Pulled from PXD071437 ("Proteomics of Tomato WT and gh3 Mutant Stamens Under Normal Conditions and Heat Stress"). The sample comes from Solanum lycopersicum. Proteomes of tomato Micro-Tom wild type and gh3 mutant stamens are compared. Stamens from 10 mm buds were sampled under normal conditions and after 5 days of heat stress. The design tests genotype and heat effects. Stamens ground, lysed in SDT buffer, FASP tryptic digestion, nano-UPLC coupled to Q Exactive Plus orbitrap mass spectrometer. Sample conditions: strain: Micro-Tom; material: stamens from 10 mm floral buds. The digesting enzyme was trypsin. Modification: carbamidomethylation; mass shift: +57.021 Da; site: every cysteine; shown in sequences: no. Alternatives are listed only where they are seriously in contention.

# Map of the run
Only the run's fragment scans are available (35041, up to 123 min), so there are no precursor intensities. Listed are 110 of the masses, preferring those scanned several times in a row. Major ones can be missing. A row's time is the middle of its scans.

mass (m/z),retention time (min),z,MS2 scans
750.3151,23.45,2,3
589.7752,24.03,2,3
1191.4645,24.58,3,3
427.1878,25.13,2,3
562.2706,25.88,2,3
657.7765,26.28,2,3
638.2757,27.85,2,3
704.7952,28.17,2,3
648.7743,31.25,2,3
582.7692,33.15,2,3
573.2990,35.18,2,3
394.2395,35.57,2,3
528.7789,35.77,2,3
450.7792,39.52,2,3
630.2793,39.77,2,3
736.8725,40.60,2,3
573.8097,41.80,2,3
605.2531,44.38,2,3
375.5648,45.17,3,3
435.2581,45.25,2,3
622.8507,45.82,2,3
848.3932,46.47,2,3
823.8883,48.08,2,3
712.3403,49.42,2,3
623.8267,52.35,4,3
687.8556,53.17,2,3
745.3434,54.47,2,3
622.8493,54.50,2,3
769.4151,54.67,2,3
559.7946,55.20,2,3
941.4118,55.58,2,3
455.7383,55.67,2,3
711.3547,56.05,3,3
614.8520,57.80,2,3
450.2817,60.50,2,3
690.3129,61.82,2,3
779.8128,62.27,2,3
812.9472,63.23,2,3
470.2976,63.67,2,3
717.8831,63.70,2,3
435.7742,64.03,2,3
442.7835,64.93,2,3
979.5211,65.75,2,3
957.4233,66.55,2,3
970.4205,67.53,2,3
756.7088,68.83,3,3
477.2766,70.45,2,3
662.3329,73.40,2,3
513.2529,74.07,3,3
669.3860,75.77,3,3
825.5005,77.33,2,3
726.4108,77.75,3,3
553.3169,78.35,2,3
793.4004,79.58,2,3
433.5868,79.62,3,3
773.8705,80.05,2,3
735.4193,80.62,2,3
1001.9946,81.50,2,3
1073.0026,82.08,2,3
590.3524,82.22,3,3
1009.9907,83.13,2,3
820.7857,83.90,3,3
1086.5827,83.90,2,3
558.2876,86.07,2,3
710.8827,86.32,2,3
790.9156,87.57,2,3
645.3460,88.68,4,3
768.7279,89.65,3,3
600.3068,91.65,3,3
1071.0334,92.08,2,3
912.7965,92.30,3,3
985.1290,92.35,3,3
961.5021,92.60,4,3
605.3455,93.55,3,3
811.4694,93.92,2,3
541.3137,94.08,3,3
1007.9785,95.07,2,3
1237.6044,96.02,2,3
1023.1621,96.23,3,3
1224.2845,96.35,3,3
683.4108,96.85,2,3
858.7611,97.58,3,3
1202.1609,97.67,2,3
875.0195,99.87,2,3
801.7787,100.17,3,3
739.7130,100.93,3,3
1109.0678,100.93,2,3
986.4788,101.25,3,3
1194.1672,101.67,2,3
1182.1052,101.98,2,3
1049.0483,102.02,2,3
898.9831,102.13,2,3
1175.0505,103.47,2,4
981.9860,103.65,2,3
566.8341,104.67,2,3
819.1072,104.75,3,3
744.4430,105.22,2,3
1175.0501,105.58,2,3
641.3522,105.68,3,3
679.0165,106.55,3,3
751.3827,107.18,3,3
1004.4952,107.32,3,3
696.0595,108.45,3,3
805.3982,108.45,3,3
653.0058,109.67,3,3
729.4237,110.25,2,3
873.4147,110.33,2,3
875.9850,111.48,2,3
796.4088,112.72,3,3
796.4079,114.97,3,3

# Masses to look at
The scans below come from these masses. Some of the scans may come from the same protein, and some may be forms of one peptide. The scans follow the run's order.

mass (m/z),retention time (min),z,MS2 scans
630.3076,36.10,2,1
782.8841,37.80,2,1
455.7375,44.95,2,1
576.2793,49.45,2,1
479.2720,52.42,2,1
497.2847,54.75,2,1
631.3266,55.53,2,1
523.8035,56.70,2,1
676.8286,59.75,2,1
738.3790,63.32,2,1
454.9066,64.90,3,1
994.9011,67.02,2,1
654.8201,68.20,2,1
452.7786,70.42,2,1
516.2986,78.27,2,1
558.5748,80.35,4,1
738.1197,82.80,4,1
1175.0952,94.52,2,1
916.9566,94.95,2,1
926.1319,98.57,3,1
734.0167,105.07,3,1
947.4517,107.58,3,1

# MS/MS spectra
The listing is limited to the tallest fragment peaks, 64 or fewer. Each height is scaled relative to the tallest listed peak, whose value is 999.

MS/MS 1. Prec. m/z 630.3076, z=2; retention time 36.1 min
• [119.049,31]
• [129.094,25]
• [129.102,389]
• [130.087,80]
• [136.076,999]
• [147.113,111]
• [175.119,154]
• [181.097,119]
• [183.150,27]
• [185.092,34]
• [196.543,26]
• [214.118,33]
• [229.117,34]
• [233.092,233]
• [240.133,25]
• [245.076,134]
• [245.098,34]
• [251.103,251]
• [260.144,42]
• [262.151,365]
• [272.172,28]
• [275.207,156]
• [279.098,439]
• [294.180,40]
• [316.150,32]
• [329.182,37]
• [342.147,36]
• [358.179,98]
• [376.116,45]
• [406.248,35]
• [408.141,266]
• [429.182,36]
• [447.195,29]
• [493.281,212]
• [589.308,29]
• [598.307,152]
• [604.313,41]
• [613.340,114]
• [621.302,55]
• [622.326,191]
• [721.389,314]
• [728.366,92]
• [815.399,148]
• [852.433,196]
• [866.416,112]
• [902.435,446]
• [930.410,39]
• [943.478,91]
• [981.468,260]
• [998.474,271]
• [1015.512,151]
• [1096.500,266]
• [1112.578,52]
Sequences that fit:
1. M[+15.9949]PISSDLNNPR | confident, 99%
Peak assignments: 175.119: y1 +R, 272.172: y2 +P, 613.340: y5 +LNN, 728.366: y6 +D, 815.399: y7 +S, 902.435: y8 +S, 1015.512: y9 +I, 1112.578: y10 +P, 245.098: b2 +M[+15.9949]P, 358.179: b3 +I, 998.474: y9-NH3, 181.097: b2-CH4SO, 294.180: b3-CH4SO, 598.307: p-CH4SO++, 621.302: p-H2O++, 316.150: internal SDL
Probable second peptide in the scan: YDEMVESMKK/2 at m/z 630.28, with 147.113: y1, 275.207: y2, 279.098: b2, 406.248: y3, 408.141: b3, 493.281: y4, 622.326: y5, 721.389: y6, 852.433: y7, 981.468: y8, 1096.500: y9

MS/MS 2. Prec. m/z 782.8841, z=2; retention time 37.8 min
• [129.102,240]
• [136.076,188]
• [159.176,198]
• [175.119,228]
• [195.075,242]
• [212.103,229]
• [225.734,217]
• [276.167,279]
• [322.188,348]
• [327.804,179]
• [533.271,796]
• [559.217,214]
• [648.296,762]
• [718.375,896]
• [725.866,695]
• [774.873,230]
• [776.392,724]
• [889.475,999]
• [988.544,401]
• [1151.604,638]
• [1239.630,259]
Sequences that fit:
1. NPDSYVLKDQETR | confident, 99%
Peak assignments: 175.119: y1 +R, 276.167: y2 +T, 533.271: y4 +QE, 648.296: y5 +D, 776.392: y6 +K, 889.475: y7 +L, 988.544: y8 +V, 1151.604: y9 +Y, 725.866: y12++ +PDS, 212.103: b2 +NP, 195.075: b2-NH3, 559.217: b5-H2O, 136.076: Y immonium

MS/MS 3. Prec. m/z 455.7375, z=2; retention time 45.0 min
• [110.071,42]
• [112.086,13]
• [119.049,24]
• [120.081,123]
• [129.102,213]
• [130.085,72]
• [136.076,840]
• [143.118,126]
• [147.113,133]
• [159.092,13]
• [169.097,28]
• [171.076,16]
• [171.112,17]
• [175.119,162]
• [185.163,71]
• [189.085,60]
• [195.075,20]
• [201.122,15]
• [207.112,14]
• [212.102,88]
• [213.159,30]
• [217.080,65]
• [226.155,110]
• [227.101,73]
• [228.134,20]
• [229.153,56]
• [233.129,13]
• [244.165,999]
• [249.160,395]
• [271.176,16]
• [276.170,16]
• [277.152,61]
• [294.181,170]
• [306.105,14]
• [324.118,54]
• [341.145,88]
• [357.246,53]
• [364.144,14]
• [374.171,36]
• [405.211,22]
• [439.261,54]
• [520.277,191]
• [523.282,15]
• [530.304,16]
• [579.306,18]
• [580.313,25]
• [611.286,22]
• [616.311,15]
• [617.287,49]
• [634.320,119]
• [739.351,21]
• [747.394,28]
Sequences that fit:
1. YINPEFK | confident, 99%
Peak assignments: 147.113: y1 +K, 294.181: y2 +F, 520.277: y4 +PE, 634.320: y5 +N, 277.152: b2 +YI, 617.287: b5 +NPE, 129.102: y1-H2O, 130.085: y1-NH3, 276.170: y2-H2O, 405.211: y3-H2O, 616.311: y5-H2O, 374.171: b3-NH3, 249.160: a2, 212.102: internal NP, 227.101: internal PE, 228.134: internal IN, 341.145: internal NPE, 120.081: F immonium, 136.076: Y immonium

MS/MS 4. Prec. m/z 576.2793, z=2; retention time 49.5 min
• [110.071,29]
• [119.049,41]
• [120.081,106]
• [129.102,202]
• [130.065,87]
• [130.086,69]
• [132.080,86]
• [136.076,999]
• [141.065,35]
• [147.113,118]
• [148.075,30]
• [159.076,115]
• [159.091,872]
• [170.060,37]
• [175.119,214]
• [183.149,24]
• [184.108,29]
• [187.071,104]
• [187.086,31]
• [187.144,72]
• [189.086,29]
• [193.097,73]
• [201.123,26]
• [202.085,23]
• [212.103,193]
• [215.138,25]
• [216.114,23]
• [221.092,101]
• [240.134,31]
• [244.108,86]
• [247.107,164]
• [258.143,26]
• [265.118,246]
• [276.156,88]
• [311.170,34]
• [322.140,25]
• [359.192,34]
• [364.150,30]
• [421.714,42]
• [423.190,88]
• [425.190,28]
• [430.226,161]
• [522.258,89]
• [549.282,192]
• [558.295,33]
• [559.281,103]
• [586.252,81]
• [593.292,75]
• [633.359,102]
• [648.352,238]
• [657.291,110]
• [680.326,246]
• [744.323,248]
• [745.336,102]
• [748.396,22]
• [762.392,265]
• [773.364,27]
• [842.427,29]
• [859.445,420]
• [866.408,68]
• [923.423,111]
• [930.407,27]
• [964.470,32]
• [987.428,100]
Sequences that fit:
1. EYPNVCTLR | confident, 99%
Peak assignments: 175.119: y1 +R, 549.282: y4 +CTL, 648.352: y5 +V, 762.392: y6 +N, 859.445: y7 +P, 430.226: y7++, 842.427: y7-NH3, 421.714: y7-NH3++, 586.252: b5-NH3, 265.118: a2, 311.170: internal PNV, 136.076: Y immonium
Probable second peptide in the scan: YGWSAYM[+15.9949]EK/2 at m/z 575.75, with 147.113: y1, 221.092: b2, 276.156: y2, 423.190: y3, 657.291: y5, 744.323: y6, 930.407: y7, 987.428: y8

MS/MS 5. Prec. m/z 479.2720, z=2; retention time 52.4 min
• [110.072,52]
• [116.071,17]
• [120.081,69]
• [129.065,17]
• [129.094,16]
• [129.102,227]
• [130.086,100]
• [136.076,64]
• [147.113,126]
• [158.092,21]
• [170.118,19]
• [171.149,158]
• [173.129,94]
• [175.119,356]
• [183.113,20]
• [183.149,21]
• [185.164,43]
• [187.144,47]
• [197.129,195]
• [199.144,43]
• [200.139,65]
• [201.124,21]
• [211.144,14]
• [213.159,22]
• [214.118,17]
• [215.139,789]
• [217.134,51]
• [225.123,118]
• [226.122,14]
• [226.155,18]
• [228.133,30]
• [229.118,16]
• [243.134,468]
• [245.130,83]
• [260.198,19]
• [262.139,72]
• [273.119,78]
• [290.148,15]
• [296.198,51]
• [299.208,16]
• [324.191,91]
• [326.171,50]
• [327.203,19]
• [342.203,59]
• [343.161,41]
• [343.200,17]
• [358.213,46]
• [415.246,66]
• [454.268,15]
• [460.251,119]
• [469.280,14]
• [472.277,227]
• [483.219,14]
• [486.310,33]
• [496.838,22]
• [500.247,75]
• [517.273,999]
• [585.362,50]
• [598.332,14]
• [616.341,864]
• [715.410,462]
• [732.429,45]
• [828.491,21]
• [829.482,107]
Sequences that fit:
1. ELVVGGLDR | confident, 99%
Peak assignments: 175.119: y1 +R, 290.148: y2 +D, 460.251: y4 +GL, 517.273: y5 +G, 616.341: y6 +V, 715.410: y7 +V, 828.491: y8 +L, 243.134: b2 +EL, 342.203: b3 +V, 158.092: y1-NH3, 273.119: y2-NH3, 500.247: y5-NH3, 598.332: y6-H2O, 225.123: b2-H2O, 324.191: b3-H2O, 215.139: a2, 171.149: internal VV-CO, 185.164: internal LV-CO, 199.144: internal VV, 201.124: internal LD-CO, 213.159: internal LV, 214.118: internal VGG, 228.133: internal GGL, 229.118: internal LD, 327.203: internal VGGL, 343.161: internal GGLD

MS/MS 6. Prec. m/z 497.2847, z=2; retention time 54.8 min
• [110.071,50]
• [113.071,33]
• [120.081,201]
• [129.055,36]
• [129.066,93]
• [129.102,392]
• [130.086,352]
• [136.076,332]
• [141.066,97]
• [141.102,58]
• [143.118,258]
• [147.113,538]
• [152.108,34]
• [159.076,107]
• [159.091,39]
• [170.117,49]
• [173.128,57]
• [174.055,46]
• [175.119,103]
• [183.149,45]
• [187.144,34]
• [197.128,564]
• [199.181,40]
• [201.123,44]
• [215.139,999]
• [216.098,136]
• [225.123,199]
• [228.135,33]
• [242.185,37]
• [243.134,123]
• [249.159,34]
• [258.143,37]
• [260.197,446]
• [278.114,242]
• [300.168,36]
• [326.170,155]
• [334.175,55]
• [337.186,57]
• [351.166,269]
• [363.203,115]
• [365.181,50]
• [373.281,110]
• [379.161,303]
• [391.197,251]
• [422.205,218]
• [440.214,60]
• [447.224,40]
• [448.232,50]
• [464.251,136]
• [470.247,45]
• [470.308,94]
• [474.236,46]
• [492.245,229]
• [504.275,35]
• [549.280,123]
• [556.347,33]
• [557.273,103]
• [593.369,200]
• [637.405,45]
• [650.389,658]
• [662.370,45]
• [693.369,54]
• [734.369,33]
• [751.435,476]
Sequences that fit:
1. ELTGGYIIK | confident, 99%
Peak assignments: 147.113: y1 +K, 260.197: y2 +I, 373.281: y3 +I, 593.369: y5 +GY, 650.389: y6 +G, 751.435: y7 +T, 243.134: b2 +EL, 734.369: b7, 129.102: y1-H2O, 130.086: y1-NH3, 242.185: y2-H2O, 225.123: b2-H2O, 326.170: b3-H2O, 440.214: b5-H2O, 215.139: a2, 141.066: internal TG-H2O, 159.076: internal TG, 216.098: internal TGG, 278.114: internal GGY, 334.175: internal GYI, 379.161: internal TGGY, 391.197: internal GGYI, 136.076: Y immonium

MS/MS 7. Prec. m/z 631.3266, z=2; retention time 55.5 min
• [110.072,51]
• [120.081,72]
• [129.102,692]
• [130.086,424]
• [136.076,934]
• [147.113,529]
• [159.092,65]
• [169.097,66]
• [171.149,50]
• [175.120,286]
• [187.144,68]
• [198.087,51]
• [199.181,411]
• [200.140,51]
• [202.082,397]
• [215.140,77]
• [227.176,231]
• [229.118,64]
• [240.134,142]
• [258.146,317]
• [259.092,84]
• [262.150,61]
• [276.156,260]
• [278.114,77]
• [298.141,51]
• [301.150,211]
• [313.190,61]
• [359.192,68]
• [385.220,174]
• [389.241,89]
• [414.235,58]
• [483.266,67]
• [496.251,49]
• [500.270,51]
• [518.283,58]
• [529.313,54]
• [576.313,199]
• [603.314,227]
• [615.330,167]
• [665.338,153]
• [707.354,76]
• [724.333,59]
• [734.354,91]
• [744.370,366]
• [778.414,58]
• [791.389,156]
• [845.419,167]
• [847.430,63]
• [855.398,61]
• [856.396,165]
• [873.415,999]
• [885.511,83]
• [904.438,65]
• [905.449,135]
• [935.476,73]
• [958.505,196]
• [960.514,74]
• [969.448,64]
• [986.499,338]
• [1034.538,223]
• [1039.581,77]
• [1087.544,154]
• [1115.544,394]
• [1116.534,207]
Sequences that fit:
1. RIDMVEELEK | confident, 99%
Peak assignments: 147.113: y1 +K, 276.156: y2 +E, 389.241: y3 +L, 518.283: y4 +E, 385.220: b3 +RID, 615.330: b5 +MV, 744.370: b6 +E, 873.415: b7 +E, 986.499: b8 +L, 1115.544: b9 +E, 129.102: y1-H2O, 130.086: y1-NH3, 258.146: y2-H2O, 500.270: y4-H2O, 1087.544: y9-H2O, 855.398: b7-H2O, 856.396: b7-NH3, 845.419: a7, 958.505: a8

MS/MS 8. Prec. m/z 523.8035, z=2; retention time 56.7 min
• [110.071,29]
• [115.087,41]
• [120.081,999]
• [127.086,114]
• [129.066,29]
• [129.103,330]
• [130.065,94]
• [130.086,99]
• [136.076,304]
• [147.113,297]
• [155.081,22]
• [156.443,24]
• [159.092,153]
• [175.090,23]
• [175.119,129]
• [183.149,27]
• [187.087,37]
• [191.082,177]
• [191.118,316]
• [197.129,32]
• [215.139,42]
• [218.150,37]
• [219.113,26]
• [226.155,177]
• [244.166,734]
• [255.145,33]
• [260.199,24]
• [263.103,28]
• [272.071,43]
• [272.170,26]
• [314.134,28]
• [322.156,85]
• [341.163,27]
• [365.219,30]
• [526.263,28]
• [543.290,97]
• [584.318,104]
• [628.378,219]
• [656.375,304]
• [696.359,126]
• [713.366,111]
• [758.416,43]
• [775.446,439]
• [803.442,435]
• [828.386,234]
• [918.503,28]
Sequences that fit:
1. RGELSIFPK | fairly confident, 95%
Peak assignments: 147.113: y1 +K, 244.166: y2 +P, 543.290: b5, 656.375: b6 +I, 803.442: b7 +F, 129.103: y1-H2O, 130.086: y1-NH3, 226.155: y2-H2O, 526.263: b5-NH3, 628.378: a6, 775.446: a7, 120.081: F immonium

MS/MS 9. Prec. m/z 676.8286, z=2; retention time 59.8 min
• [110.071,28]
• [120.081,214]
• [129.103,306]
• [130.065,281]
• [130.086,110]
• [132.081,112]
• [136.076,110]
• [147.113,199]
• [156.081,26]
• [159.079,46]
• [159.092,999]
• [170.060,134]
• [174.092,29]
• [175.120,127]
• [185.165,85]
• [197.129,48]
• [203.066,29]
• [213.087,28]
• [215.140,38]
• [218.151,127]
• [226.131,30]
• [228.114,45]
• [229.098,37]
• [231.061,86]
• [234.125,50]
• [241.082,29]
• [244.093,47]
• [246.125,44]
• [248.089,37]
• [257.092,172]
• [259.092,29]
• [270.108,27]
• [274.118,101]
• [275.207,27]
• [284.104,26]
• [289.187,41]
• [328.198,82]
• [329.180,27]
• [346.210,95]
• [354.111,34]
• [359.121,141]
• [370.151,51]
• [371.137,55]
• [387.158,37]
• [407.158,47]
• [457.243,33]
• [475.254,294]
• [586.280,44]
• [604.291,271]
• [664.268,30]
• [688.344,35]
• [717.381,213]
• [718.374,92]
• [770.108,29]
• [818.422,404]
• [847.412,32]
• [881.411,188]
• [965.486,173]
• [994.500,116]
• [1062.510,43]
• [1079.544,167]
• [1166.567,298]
Sequences that fit:
1. WSNFTLEEQAK | confident, 99%
Peak assignments: 147.113: y1 +K, 218.151: y2 +A, 346.210: y3 +Q, 475.254: y4 +E, 604.291: y5 +E, 717.381: y6 +L, 818.422: y7 +T, 965.486: y8 +F, 1079.544: y9 +N, 1166.567: y10 +S, 274.118: b2 +WS, 129.103: y1-H2O, 130.086: y1-NH3, 328.198: y3-H2O, 329.180: y3-NH3, 457.243: y4-H2O, 586.280: y5-H2O, 1062.510: y9-NH3, 370.151: b3-H2O, 371.137: b3-NH3, 246.125: a2, 197.129: internal TL-H2O, 215.140: internal TL, 241.082: internal EE-H2O, 259.092: internal EE, 120.081: F immonium, 159.092: W immonium
Probable second peptide in the scan: DDQLYNEWAAK/2 at m/z 676.81, with 231.061: b2, 289.187: y3, 359.121: b3, 881.411: y7, 994.500: y8

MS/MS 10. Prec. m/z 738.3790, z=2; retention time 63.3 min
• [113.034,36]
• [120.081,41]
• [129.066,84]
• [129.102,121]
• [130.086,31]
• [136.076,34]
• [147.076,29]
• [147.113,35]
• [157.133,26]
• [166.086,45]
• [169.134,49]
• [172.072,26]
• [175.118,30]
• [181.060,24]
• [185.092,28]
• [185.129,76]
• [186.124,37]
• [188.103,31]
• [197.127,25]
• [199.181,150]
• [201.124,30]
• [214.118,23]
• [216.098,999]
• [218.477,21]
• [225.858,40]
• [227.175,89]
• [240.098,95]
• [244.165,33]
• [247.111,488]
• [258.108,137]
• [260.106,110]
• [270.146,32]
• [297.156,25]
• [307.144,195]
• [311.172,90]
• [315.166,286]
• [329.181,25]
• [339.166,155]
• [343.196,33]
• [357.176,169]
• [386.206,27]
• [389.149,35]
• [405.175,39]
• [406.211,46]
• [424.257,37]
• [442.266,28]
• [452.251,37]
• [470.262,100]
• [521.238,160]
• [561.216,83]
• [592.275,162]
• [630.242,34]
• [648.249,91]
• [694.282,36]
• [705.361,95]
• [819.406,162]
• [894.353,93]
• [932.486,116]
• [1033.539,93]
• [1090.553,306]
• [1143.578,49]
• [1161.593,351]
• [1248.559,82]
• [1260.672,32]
Sequences that fit:
1. TNVAGTLNLADVCK | confident, 99%
Peak assignments: 147.113: y1 +K, 307.144: y2 +C, 406.211: y3 +V, 521.238: y4 +D, 592.275: y5 +A, 705.361: y6 +L, 819.406: y7 +N, 932.486: y8 +L, 1033.539: y9 +T, 1090.553: y10 +G, 1161.593: y11 +A, 1260.672: y12 +V, 216.098: b2 +TN, 315.166: b3 +V, 386.206: b4 +A, 129.102: y1-H2O, 130.086: y1-NH3, 1143.578: y11-H2O, 297.156: b3-H2O, 188.103: a2, 129.066: internal AG, 157.133: internal LA-CO, 185.129: internal LA, 186.124: internal NV-CO, 214.118: internal NV, 260.106: internal VC, 311.172: internal TLN-H2O, 329.181: internal TLN, 343.196: internal AGTL, 442.266: internal TLNL

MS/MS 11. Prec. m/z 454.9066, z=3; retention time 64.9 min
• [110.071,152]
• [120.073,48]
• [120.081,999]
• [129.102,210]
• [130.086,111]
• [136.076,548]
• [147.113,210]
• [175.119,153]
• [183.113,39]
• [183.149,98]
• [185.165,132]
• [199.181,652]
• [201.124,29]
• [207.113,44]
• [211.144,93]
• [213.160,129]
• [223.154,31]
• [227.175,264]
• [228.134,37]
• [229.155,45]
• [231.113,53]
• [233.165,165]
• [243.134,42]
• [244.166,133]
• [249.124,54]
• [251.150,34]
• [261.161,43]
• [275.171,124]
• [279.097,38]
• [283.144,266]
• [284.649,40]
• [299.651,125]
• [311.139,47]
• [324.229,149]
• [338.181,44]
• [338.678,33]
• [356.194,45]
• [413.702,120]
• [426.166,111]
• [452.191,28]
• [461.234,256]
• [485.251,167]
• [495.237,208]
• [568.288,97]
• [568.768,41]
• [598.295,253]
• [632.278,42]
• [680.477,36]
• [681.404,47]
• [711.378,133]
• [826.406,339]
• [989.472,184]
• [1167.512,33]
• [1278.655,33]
Sequences that fit:
1. LLFYDLHGEGAK | confident, 99%
Peak assignments: 147.113: y1 +K, 275.171: y3 +GA, 461.234: y5 +GE, 598.295: y6 +H, 299.651: y6++, 711.378: y7 +L, 356.194: y7++, 826.406: y8 +D, 413.702: y8++, 989.472: y9 +Y, 495.237: y9++, 568.768: y10++ +F, 227.175: b2 +LL, 129.102: y1-H2O, 130.086: y1-NH3, 201.124: y2-NH3, 199.181: a2, 223.154: internal LH-CO, 233.165: internal LF-CO, 251.150: internal LH, 261.161: internal LF, 279.097: internal YD, 283.144: internal FY-CO, 311.139: internal FY, 426.166: internal FYD, 110.071: H immonium, 120.081: F immonium, 136.076: Y immonium

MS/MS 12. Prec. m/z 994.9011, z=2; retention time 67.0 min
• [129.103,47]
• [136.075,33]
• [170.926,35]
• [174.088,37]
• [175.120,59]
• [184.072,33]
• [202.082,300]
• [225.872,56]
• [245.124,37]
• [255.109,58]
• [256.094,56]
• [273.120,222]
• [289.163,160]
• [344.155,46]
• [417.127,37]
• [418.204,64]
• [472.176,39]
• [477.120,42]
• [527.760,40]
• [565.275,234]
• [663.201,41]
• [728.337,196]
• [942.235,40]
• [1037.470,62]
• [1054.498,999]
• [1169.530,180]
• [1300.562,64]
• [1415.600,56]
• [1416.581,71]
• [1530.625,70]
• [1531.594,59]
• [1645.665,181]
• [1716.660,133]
Sequences that fit:
1. NSAADDDMDPTQYFENR | confident, 99%
Peak assignments: 175.120: y1 +R, 289.163: y2 +N, 418.204: y3 +E, 565.275: y4 +F, 728.337: y5 +Y, 1054.498: y8 +PTQ, 527.760: y8++, 1169.530: y9 +D, 1300.562: y10 +M, 1415.600: y11 +D, 1530.625: y12 +D, 1645.665: y13 +D, 1716.660: y14 +A, 202.082: b2 +NS, 273.120: b3 +A, 344.155: b4 +A, 1037.470: y8-NH3, 184.072: b2-H2O, 255.109: b3-H2O, 256.094: b3-NH3, 174.088: a2, 245.124: a3, 417.127: internal ADDD, 136.075: Y immonium

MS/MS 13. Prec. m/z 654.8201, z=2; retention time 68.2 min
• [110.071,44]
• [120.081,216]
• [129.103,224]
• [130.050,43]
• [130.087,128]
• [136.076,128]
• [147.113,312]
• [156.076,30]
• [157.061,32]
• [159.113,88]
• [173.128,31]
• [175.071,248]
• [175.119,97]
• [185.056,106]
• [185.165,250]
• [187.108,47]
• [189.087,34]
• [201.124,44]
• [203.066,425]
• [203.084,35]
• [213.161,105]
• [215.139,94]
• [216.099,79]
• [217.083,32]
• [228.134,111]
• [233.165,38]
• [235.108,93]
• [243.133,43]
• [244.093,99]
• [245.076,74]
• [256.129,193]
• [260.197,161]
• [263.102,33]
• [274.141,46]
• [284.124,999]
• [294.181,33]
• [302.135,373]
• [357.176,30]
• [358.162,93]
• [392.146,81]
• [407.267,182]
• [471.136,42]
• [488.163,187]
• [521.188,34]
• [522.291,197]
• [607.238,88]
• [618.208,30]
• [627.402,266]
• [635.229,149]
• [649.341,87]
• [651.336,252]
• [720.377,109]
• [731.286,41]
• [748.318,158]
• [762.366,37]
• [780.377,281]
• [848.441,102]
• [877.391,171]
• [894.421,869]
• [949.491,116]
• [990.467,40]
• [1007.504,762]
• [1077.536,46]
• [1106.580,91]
Sequences that fit:
1. DSVLNEEDFIK | confident, 99%
Peak assignments: 147.113: y1 +K, 260.197: y2 +I, 407.267: y3 +F, 522.291: y4 +D, 651.336: y5 +E, 780.377: y6 +E, 894.421: y7 +N, 1007.504: y8 +L, 1106.580: y9 +V, 203.066: b2 +DS, 302.135: b3 +V, 129.103: y1-H2O, 130.087: y1-NH3, 762.366: y6-H2O, 877.391: y7-NH3, 185.056: b2-H2O, 284.124: b3-H2O, 175.071: a2, 274.141: a3, 159.113: internal SV-CO, 185.165: internal VL-CO, 187.108: internal SV, 213.161: internal VL, 216.099: internal NE-CO, 217.083: internal ED-CO, 228.134: internal LN, 235.108: internal DF-CO, 244.093: internal NE, 245.076: internal ED, 263.102: internal DF, 357.176: internal LNE, 392.146: internal EDF, 488.163: internal NEED, 521.188: internal EEDF, 120.081: F immonium
Probable second peptide in the scan: IEDLSSQLQTQAAQQFR/3 at m/z 655.00, with 175.119: y1, 243.133: b2, 358.162: b3, 649.341: y5, 720.377: y6, 848.441: y7, 949.491: y8

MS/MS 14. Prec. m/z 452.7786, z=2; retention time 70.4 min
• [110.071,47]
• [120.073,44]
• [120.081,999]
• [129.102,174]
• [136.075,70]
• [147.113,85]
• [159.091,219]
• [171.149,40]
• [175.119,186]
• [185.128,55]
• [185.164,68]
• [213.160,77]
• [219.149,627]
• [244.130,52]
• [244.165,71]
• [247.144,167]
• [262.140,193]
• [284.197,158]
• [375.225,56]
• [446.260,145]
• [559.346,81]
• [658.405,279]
Sequences that fit:
1. FVVLALDK | confident, 99%
Peak assignments: 147.113: y1 +K, 262.140: y2 +D, 375.225: y3 +L, 446.260: y4 +A, 559.346: y5 +L, 247.144: b2 +FV, 129.102: y1-H2O, 244.130: y2-H2O, 219.149: a2, 185.128: internal LA, 185.164: internal VL-CO, 213.160: internal VL, 284.197: internal VLA, 120.081: F immonium

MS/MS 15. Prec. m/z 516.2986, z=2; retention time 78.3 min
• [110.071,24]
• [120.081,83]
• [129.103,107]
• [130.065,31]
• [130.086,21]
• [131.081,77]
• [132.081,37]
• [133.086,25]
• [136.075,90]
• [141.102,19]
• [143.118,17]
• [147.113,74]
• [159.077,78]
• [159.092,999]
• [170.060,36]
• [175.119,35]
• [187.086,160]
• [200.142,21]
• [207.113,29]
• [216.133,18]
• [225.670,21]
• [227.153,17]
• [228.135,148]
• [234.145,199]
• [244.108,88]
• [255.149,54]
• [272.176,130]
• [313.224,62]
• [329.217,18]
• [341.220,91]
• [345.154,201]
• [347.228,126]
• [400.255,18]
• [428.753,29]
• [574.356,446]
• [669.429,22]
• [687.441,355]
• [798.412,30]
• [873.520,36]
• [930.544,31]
Sequences that fit:
1. TGWIGGLLSK | confident, 99%
Peak assignments: 147.113: y1 +K, 234.145: y2 +S, 347.228: y3 +L, 574.356: y6 +GGL, 687.441: y7 +I, 873.520: y8 +W, 930.544: y9 +G, 159.077: b2 +TG, 345.154: b3 +W, 129.103: y1-H2O, 130.086: y1-NH3, 216.133: y2-H2O, 329.217: y3-H2O, 669.429: y7-H2O, 428.753: y8-NH3++, 131.081: a2, 228.135: internal IGG, 244.108: internal GW, 341.220: internal IGGL, 159.092: W immonium

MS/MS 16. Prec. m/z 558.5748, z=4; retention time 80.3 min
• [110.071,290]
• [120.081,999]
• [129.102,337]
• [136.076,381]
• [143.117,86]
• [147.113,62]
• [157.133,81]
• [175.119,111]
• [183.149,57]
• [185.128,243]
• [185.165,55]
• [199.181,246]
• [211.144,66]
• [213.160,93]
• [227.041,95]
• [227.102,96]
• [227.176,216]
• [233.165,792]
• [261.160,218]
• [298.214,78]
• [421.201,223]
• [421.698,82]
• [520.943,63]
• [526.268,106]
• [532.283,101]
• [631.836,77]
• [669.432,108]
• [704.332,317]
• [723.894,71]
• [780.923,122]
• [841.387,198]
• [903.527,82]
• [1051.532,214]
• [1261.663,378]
Sequences that fit:
1. FILLALNGKPLPIHGDGSNVR | fairly confident, 90%
Peak assignments: 175.119: y1 +R, 532.283: y5, 704.332: y7 +GD, 841.387: y8 +H, 421.201: y8++, 1051.532: y10 +PI, 526.268: y10++, 1261.663: y12 +PL, 723.894: y14++ +GK, 780.923: y15++ +N, 520.943: y15+++, 261.160: b2 +FI, 233.165: a2, 157.133: internal LA-CO, 183.149: internal PL-CO, 185.128: internal LA, 199.181: internal IL-CO, 211.144: internal PL, 227.176: internal IL, 298.214: internal LLA, 110.071: H immonium, 120.081: F immonium

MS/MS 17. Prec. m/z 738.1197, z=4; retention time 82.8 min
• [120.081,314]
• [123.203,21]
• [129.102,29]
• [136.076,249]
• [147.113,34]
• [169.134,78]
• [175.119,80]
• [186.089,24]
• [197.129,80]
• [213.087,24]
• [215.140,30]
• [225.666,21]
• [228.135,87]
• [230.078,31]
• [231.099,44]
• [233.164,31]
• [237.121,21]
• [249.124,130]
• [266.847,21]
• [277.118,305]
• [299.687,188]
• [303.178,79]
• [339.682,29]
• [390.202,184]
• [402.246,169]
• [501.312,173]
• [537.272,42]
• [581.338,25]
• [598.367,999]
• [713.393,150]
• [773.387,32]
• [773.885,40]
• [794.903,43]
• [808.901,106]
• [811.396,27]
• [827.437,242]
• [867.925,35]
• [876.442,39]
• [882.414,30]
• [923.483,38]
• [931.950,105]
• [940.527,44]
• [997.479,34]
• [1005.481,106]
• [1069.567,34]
Sequences that fit:
1. FELFINKHELCNAYTELNDPVVQR | confident, 99%
Peak assignments: 175.119: y1 +R, 303.178: y2 +Q, 402.246: y3 +V, 501.312: y4 +V, 598.367: y5 +P, 299.687: y5++, 713.393: y6 +D, 827.437: y7 +N, 940.527: y8 +L, 1069.567: y9 +E, 277.118: b2 +FE, 390.202: b3 +L, 537.272: b4 +F, 773.387: b12++, 808.901: b13++ +A, 1005.481: b16++ +YTE, 581.338: y5-NH3, 931.950: b15-H2O++, 249.124: a2, 169.134: internal PV-CO, 186.089: internal NA, 197.129: internal PV, 213.087: internal DP, 228.135: internal IN, 230.078: internal ND, 231.099: internal TE, 120.081: F immonium, 136.076: Y immonium, 773.885: b12++ 13C

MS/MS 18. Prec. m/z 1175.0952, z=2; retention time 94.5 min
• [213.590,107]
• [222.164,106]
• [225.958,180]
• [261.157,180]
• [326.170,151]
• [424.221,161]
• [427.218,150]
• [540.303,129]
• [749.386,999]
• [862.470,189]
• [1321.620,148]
Sequences that fit:
1. LTETLLEDIDESQLPDIYGGK | fairly confident, 90%
Peak assignments: 261.157: y3 +GGK, 424.221: y4 +Y, 749.386: y7 +PDI, 862.470: y8 +L, 1321.620: y12, 326.170: b3-H2O, 427.218: b4-H2O, 540.303: b5-H2O

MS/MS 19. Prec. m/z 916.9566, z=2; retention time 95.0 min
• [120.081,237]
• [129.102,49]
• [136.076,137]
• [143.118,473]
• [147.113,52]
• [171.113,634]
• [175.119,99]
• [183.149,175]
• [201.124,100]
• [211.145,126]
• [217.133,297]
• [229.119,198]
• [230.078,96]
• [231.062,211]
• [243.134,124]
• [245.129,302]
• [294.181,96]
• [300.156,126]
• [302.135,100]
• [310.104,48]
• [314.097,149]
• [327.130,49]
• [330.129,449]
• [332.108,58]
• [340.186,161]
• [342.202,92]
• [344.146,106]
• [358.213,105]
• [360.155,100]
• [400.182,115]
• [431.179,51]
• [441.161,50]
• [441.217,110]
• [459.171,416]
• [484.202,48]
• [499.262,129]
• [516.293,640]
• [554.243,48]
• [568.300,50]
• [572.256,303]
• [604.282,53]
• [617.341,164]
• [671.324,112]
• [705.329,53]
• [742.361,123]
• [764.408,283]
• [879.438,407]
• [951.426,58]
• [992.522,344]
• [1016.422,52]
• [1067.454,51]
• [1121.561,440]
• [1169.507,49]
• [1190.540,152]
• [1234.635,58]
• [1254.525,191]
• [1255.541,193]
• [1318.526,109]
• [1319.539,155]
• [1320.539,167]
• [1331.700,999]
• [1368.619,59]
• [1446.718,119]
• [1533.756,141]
Sequences that fit:
1. GLESDPIEIDFTPPFR | confident, 99%
Peak assignments: 175.119: y1 +R, 516.293: y4 +PPF, 617.341: y5 +T, 764.408: y6 +F, 879.438: y7 +D, 992.522: y8 +I, 1121.561: y9 +E, 1234.635: y10 +I, 1331.700: y11 +P, 1446.718: y12 +D, 1533.756: y13 +S, 171.113: b2 +GL, 300.156: b3 +E, 499.262: y4-NH3, 484.202: b5-H2O, 143.118: a2, 183.149: internal PI-CO, 201.124: internal ID-CO, 211.145: internal PI, 217.133: internal PF-CO, 229.119: internal ID, 243.134: internal LE, 245.129: internal PF, 314.097: internal ESD-H2O, 332.108: internal ESD, 340.186: internal PIE, 568.300: internal PIEID, 120.081: F immonium
Probable second peptide in the scan: DDVELVAVNDPFISTDYM[+15.9949]TYM[+15.9949]FK/3 at m/z 915.75, with 147.113: y1, 231.062: b2, 294.181: y2, 330.129: b3, 441.217: y3, 459.171: b4, 572.256: b5, 604.282: y4, 671.324: b6, 705.329: y5, 742.361: b7, 1318.526: y10

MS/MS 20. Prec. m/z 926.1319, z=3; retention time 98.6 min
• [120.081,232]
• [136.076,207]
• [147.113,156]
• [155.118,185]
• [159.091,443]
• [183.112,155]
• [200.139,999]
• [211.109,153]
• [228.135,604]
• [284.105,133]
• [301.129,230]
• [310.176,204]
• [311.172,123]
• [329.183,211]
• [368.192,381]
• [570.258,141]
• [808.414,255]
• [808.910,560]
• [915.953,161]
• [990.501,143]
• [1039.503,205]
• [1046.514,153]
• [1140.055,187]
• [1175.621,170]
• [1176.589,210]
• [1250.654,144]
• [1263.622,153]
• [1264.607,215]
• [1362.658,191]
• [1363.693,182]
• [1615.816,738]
Sequences that fit:
1. NLTGIWNFTNPGVVSHNEILEMYK | confident, 99%
Peak assignments: 147.113: y1 +K, 310.176: y2 +Y, 570.258: y4 +EM, 1039.503: y8, 1176.589: y9 +H, 1263.622: y10 +S, 1362.658: y11 +V, 1615.816: y14 +PGV, 808.414: y14++, 915.953: y16++ +TN, 1046.514: y18++ +NF, 228.135: b2 +NL, 329.183: b3 +T, 211.109: b2-NH3, 311.172: b3-H2O, 368.192: b4-H2O, 200.139: a2, 301.129: internal WN, 120.081: F immonium, 136.076: Y immonium, 159.091: W immonium

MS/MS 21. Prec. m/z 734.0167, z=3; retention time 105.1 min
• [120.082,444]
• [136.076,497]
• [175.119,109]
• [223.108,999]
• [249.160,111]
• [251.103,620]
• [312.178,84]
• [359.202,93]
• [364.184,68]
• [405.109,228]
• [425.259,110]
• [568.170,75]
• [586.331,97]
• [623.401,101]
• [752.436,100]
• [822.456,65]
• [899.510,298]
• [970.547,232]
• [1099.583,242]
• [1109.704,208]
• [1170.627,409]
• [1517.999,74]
Sequences that fit:
1. SYLYCEDVAEAFEVVLHR | confident, 99%
Peak assignments: 175.119: y1 +R, 312.178: y2 +H, 425.259: y3 +L, 623.401: y5 +VV, 752.436: y6 +E, 899.510: y7 +F, 970.547: y8 +A, 1099.583: y9 +E, 1170.627: y10 +A, 251.103: b2 +SY, 364.184: b3 +L, 223.108: a2, 405.109: internal CED, 568.170: internal YCED, 120.082: F immonium, 136.076: Y immonium

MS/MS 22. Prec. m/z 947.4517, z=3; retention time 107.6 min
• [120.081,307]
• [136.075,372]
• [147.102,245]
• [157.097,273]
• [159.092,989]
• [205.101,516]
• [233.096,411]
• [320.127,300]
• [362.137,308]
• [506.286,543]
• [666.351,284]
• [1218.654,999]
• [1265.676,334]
Sequences that fit:
1. TMEWYVNNPDWWGDVSGALLPHPR | tentative, 60%
Peak assignments: 506.286: y4, 1218.654: y12, 233.096: b2 +TM, 362.137: b3 +E, 205.101: a2, 136.075: Y immonium, 159.092: W immonium

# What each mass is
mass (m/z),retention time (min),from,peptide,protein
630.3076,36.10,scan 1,M[+15.9949]PISSDLNNPR,"UDP-glucose 4,6-dehydratase (A0A3Q7HE62)"
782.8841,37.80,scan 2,NPDSYVLKDQETR,Lysine--tRNA ligase (A0A3Q7HVI2)
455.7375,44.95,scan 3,YINPEFK,"UDP-glucose 4,6-dehydratase (A0A3Q7HE62)"
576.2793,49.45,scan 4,EYPNVCTLR,"UDP-glucose 4,6-dehydratase (A0A3Q7HE62)"
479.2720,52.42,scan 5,ELVVGGLDR,Lysine--tRNA ligase (A0A3Q7HVI2)
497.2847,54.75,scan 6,ELTGGYIIK,Lysine--tRNA ligase (A0A3Q7HVI2)
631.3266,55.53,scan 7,RIDMVEELEK,Lysine--tRNA ligase (A0A3Q7HVI2)
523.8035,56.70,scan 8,RGELSIFPK,Lysine--tRNA ligase (A0A3Q7HVI2)
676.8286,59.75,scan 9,WSNFTLEEQAK,"UDP-glucose 4,6-dehydratase (A0A3Q7HE62)"
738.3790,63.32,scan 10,TNVAGTLNLADVCK,"UDP-glucose 4,6-dehydratase (A0A3Q7HE62)"
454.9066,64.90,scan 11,LLFYDLHGEGAK,Lysine--tRNA ligase (A0A3Q7HVI2)
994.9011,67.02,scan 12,NSAADDDMDPTQYFENR,Lysine--tRNA ligase (A0A3Q7HVI2)
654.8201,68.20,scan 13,DSVLNEEDFIK,Lysine--tRNA ligase (A0A3Q7HVI2)
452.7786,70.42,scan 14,FVVLALDK,CRAL-TRIO domain-containing protein (A0A3Q7FVE9)
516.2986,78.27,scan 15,TGWIGGLLSK,"UDP-glucose 4,6-dehydratase (A0A3Q7HE62)"
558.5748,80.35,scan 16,FILLALNGKPLPIHGDGSNVR,"UDP-glucose 4,6-dehydratase (A0A3Q7HE62)"
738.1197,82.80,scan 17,FELFINKHELCNAYTELNDPVVQR,Lysine--tRNA ligase (A0A3Q7HVI2)
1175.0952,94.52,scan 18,LTETLLEDIDESQLPDIYGGK,CRAL-TRIO domain-containing protein (A0A3Q7FVE9)
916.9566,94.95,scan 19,GLESDPIEIDFTPPFR,Lysine--tRNA ligase (A0A3Q7HVI2)
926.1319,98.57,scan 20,NLTGIWNFTNPGVVSHNEILEMYK,"UDP-glucose 4,6-dehydratase (A0A3Q7HE62)"
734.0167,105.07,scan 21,SYLYCEDVAEAFEVVLHR,"UDP-glucose 4,6-dehydratase (A0A3Q7HE62)"
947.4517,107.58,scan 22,TMEWYVNNPDWWGDVSGALLPHPR (uncertain),"UDP-glucose 4,6-dehydratase (A0A3Q7HE62), if the peptide is right"

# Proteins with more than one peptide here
- Scans 1, 3, 4, 9, 10, 15, 16, 20 and 21: 9 peptides of UDP-glucose 4,6-dehydratase (A0A3Q7HE62). These scans cover residues 203-241, 396-405, 464-477, 532-540, 543-553, 589-612 and 614-631 of its 674 residues. Scan 22 may belong here too.
- Scans 2, 5, 6, 7, 8, 11, 12, 13, 17 and 19: 10 peptides of Lysine--tRNA ligase (A0A3Q7HVI2). These scans cover residues 26-42, 105-116, 125-135, 179-187, 223-235, 315-323, 373-381, 386-411 and 493-516 of its 627 residues.
- Scans 14 and 18: 2 peptides of CRAL-TRIO domain-containing protein (A0A3Q7FVE9). These scans cover residues 150-157 and 242-262 of its 271 residues.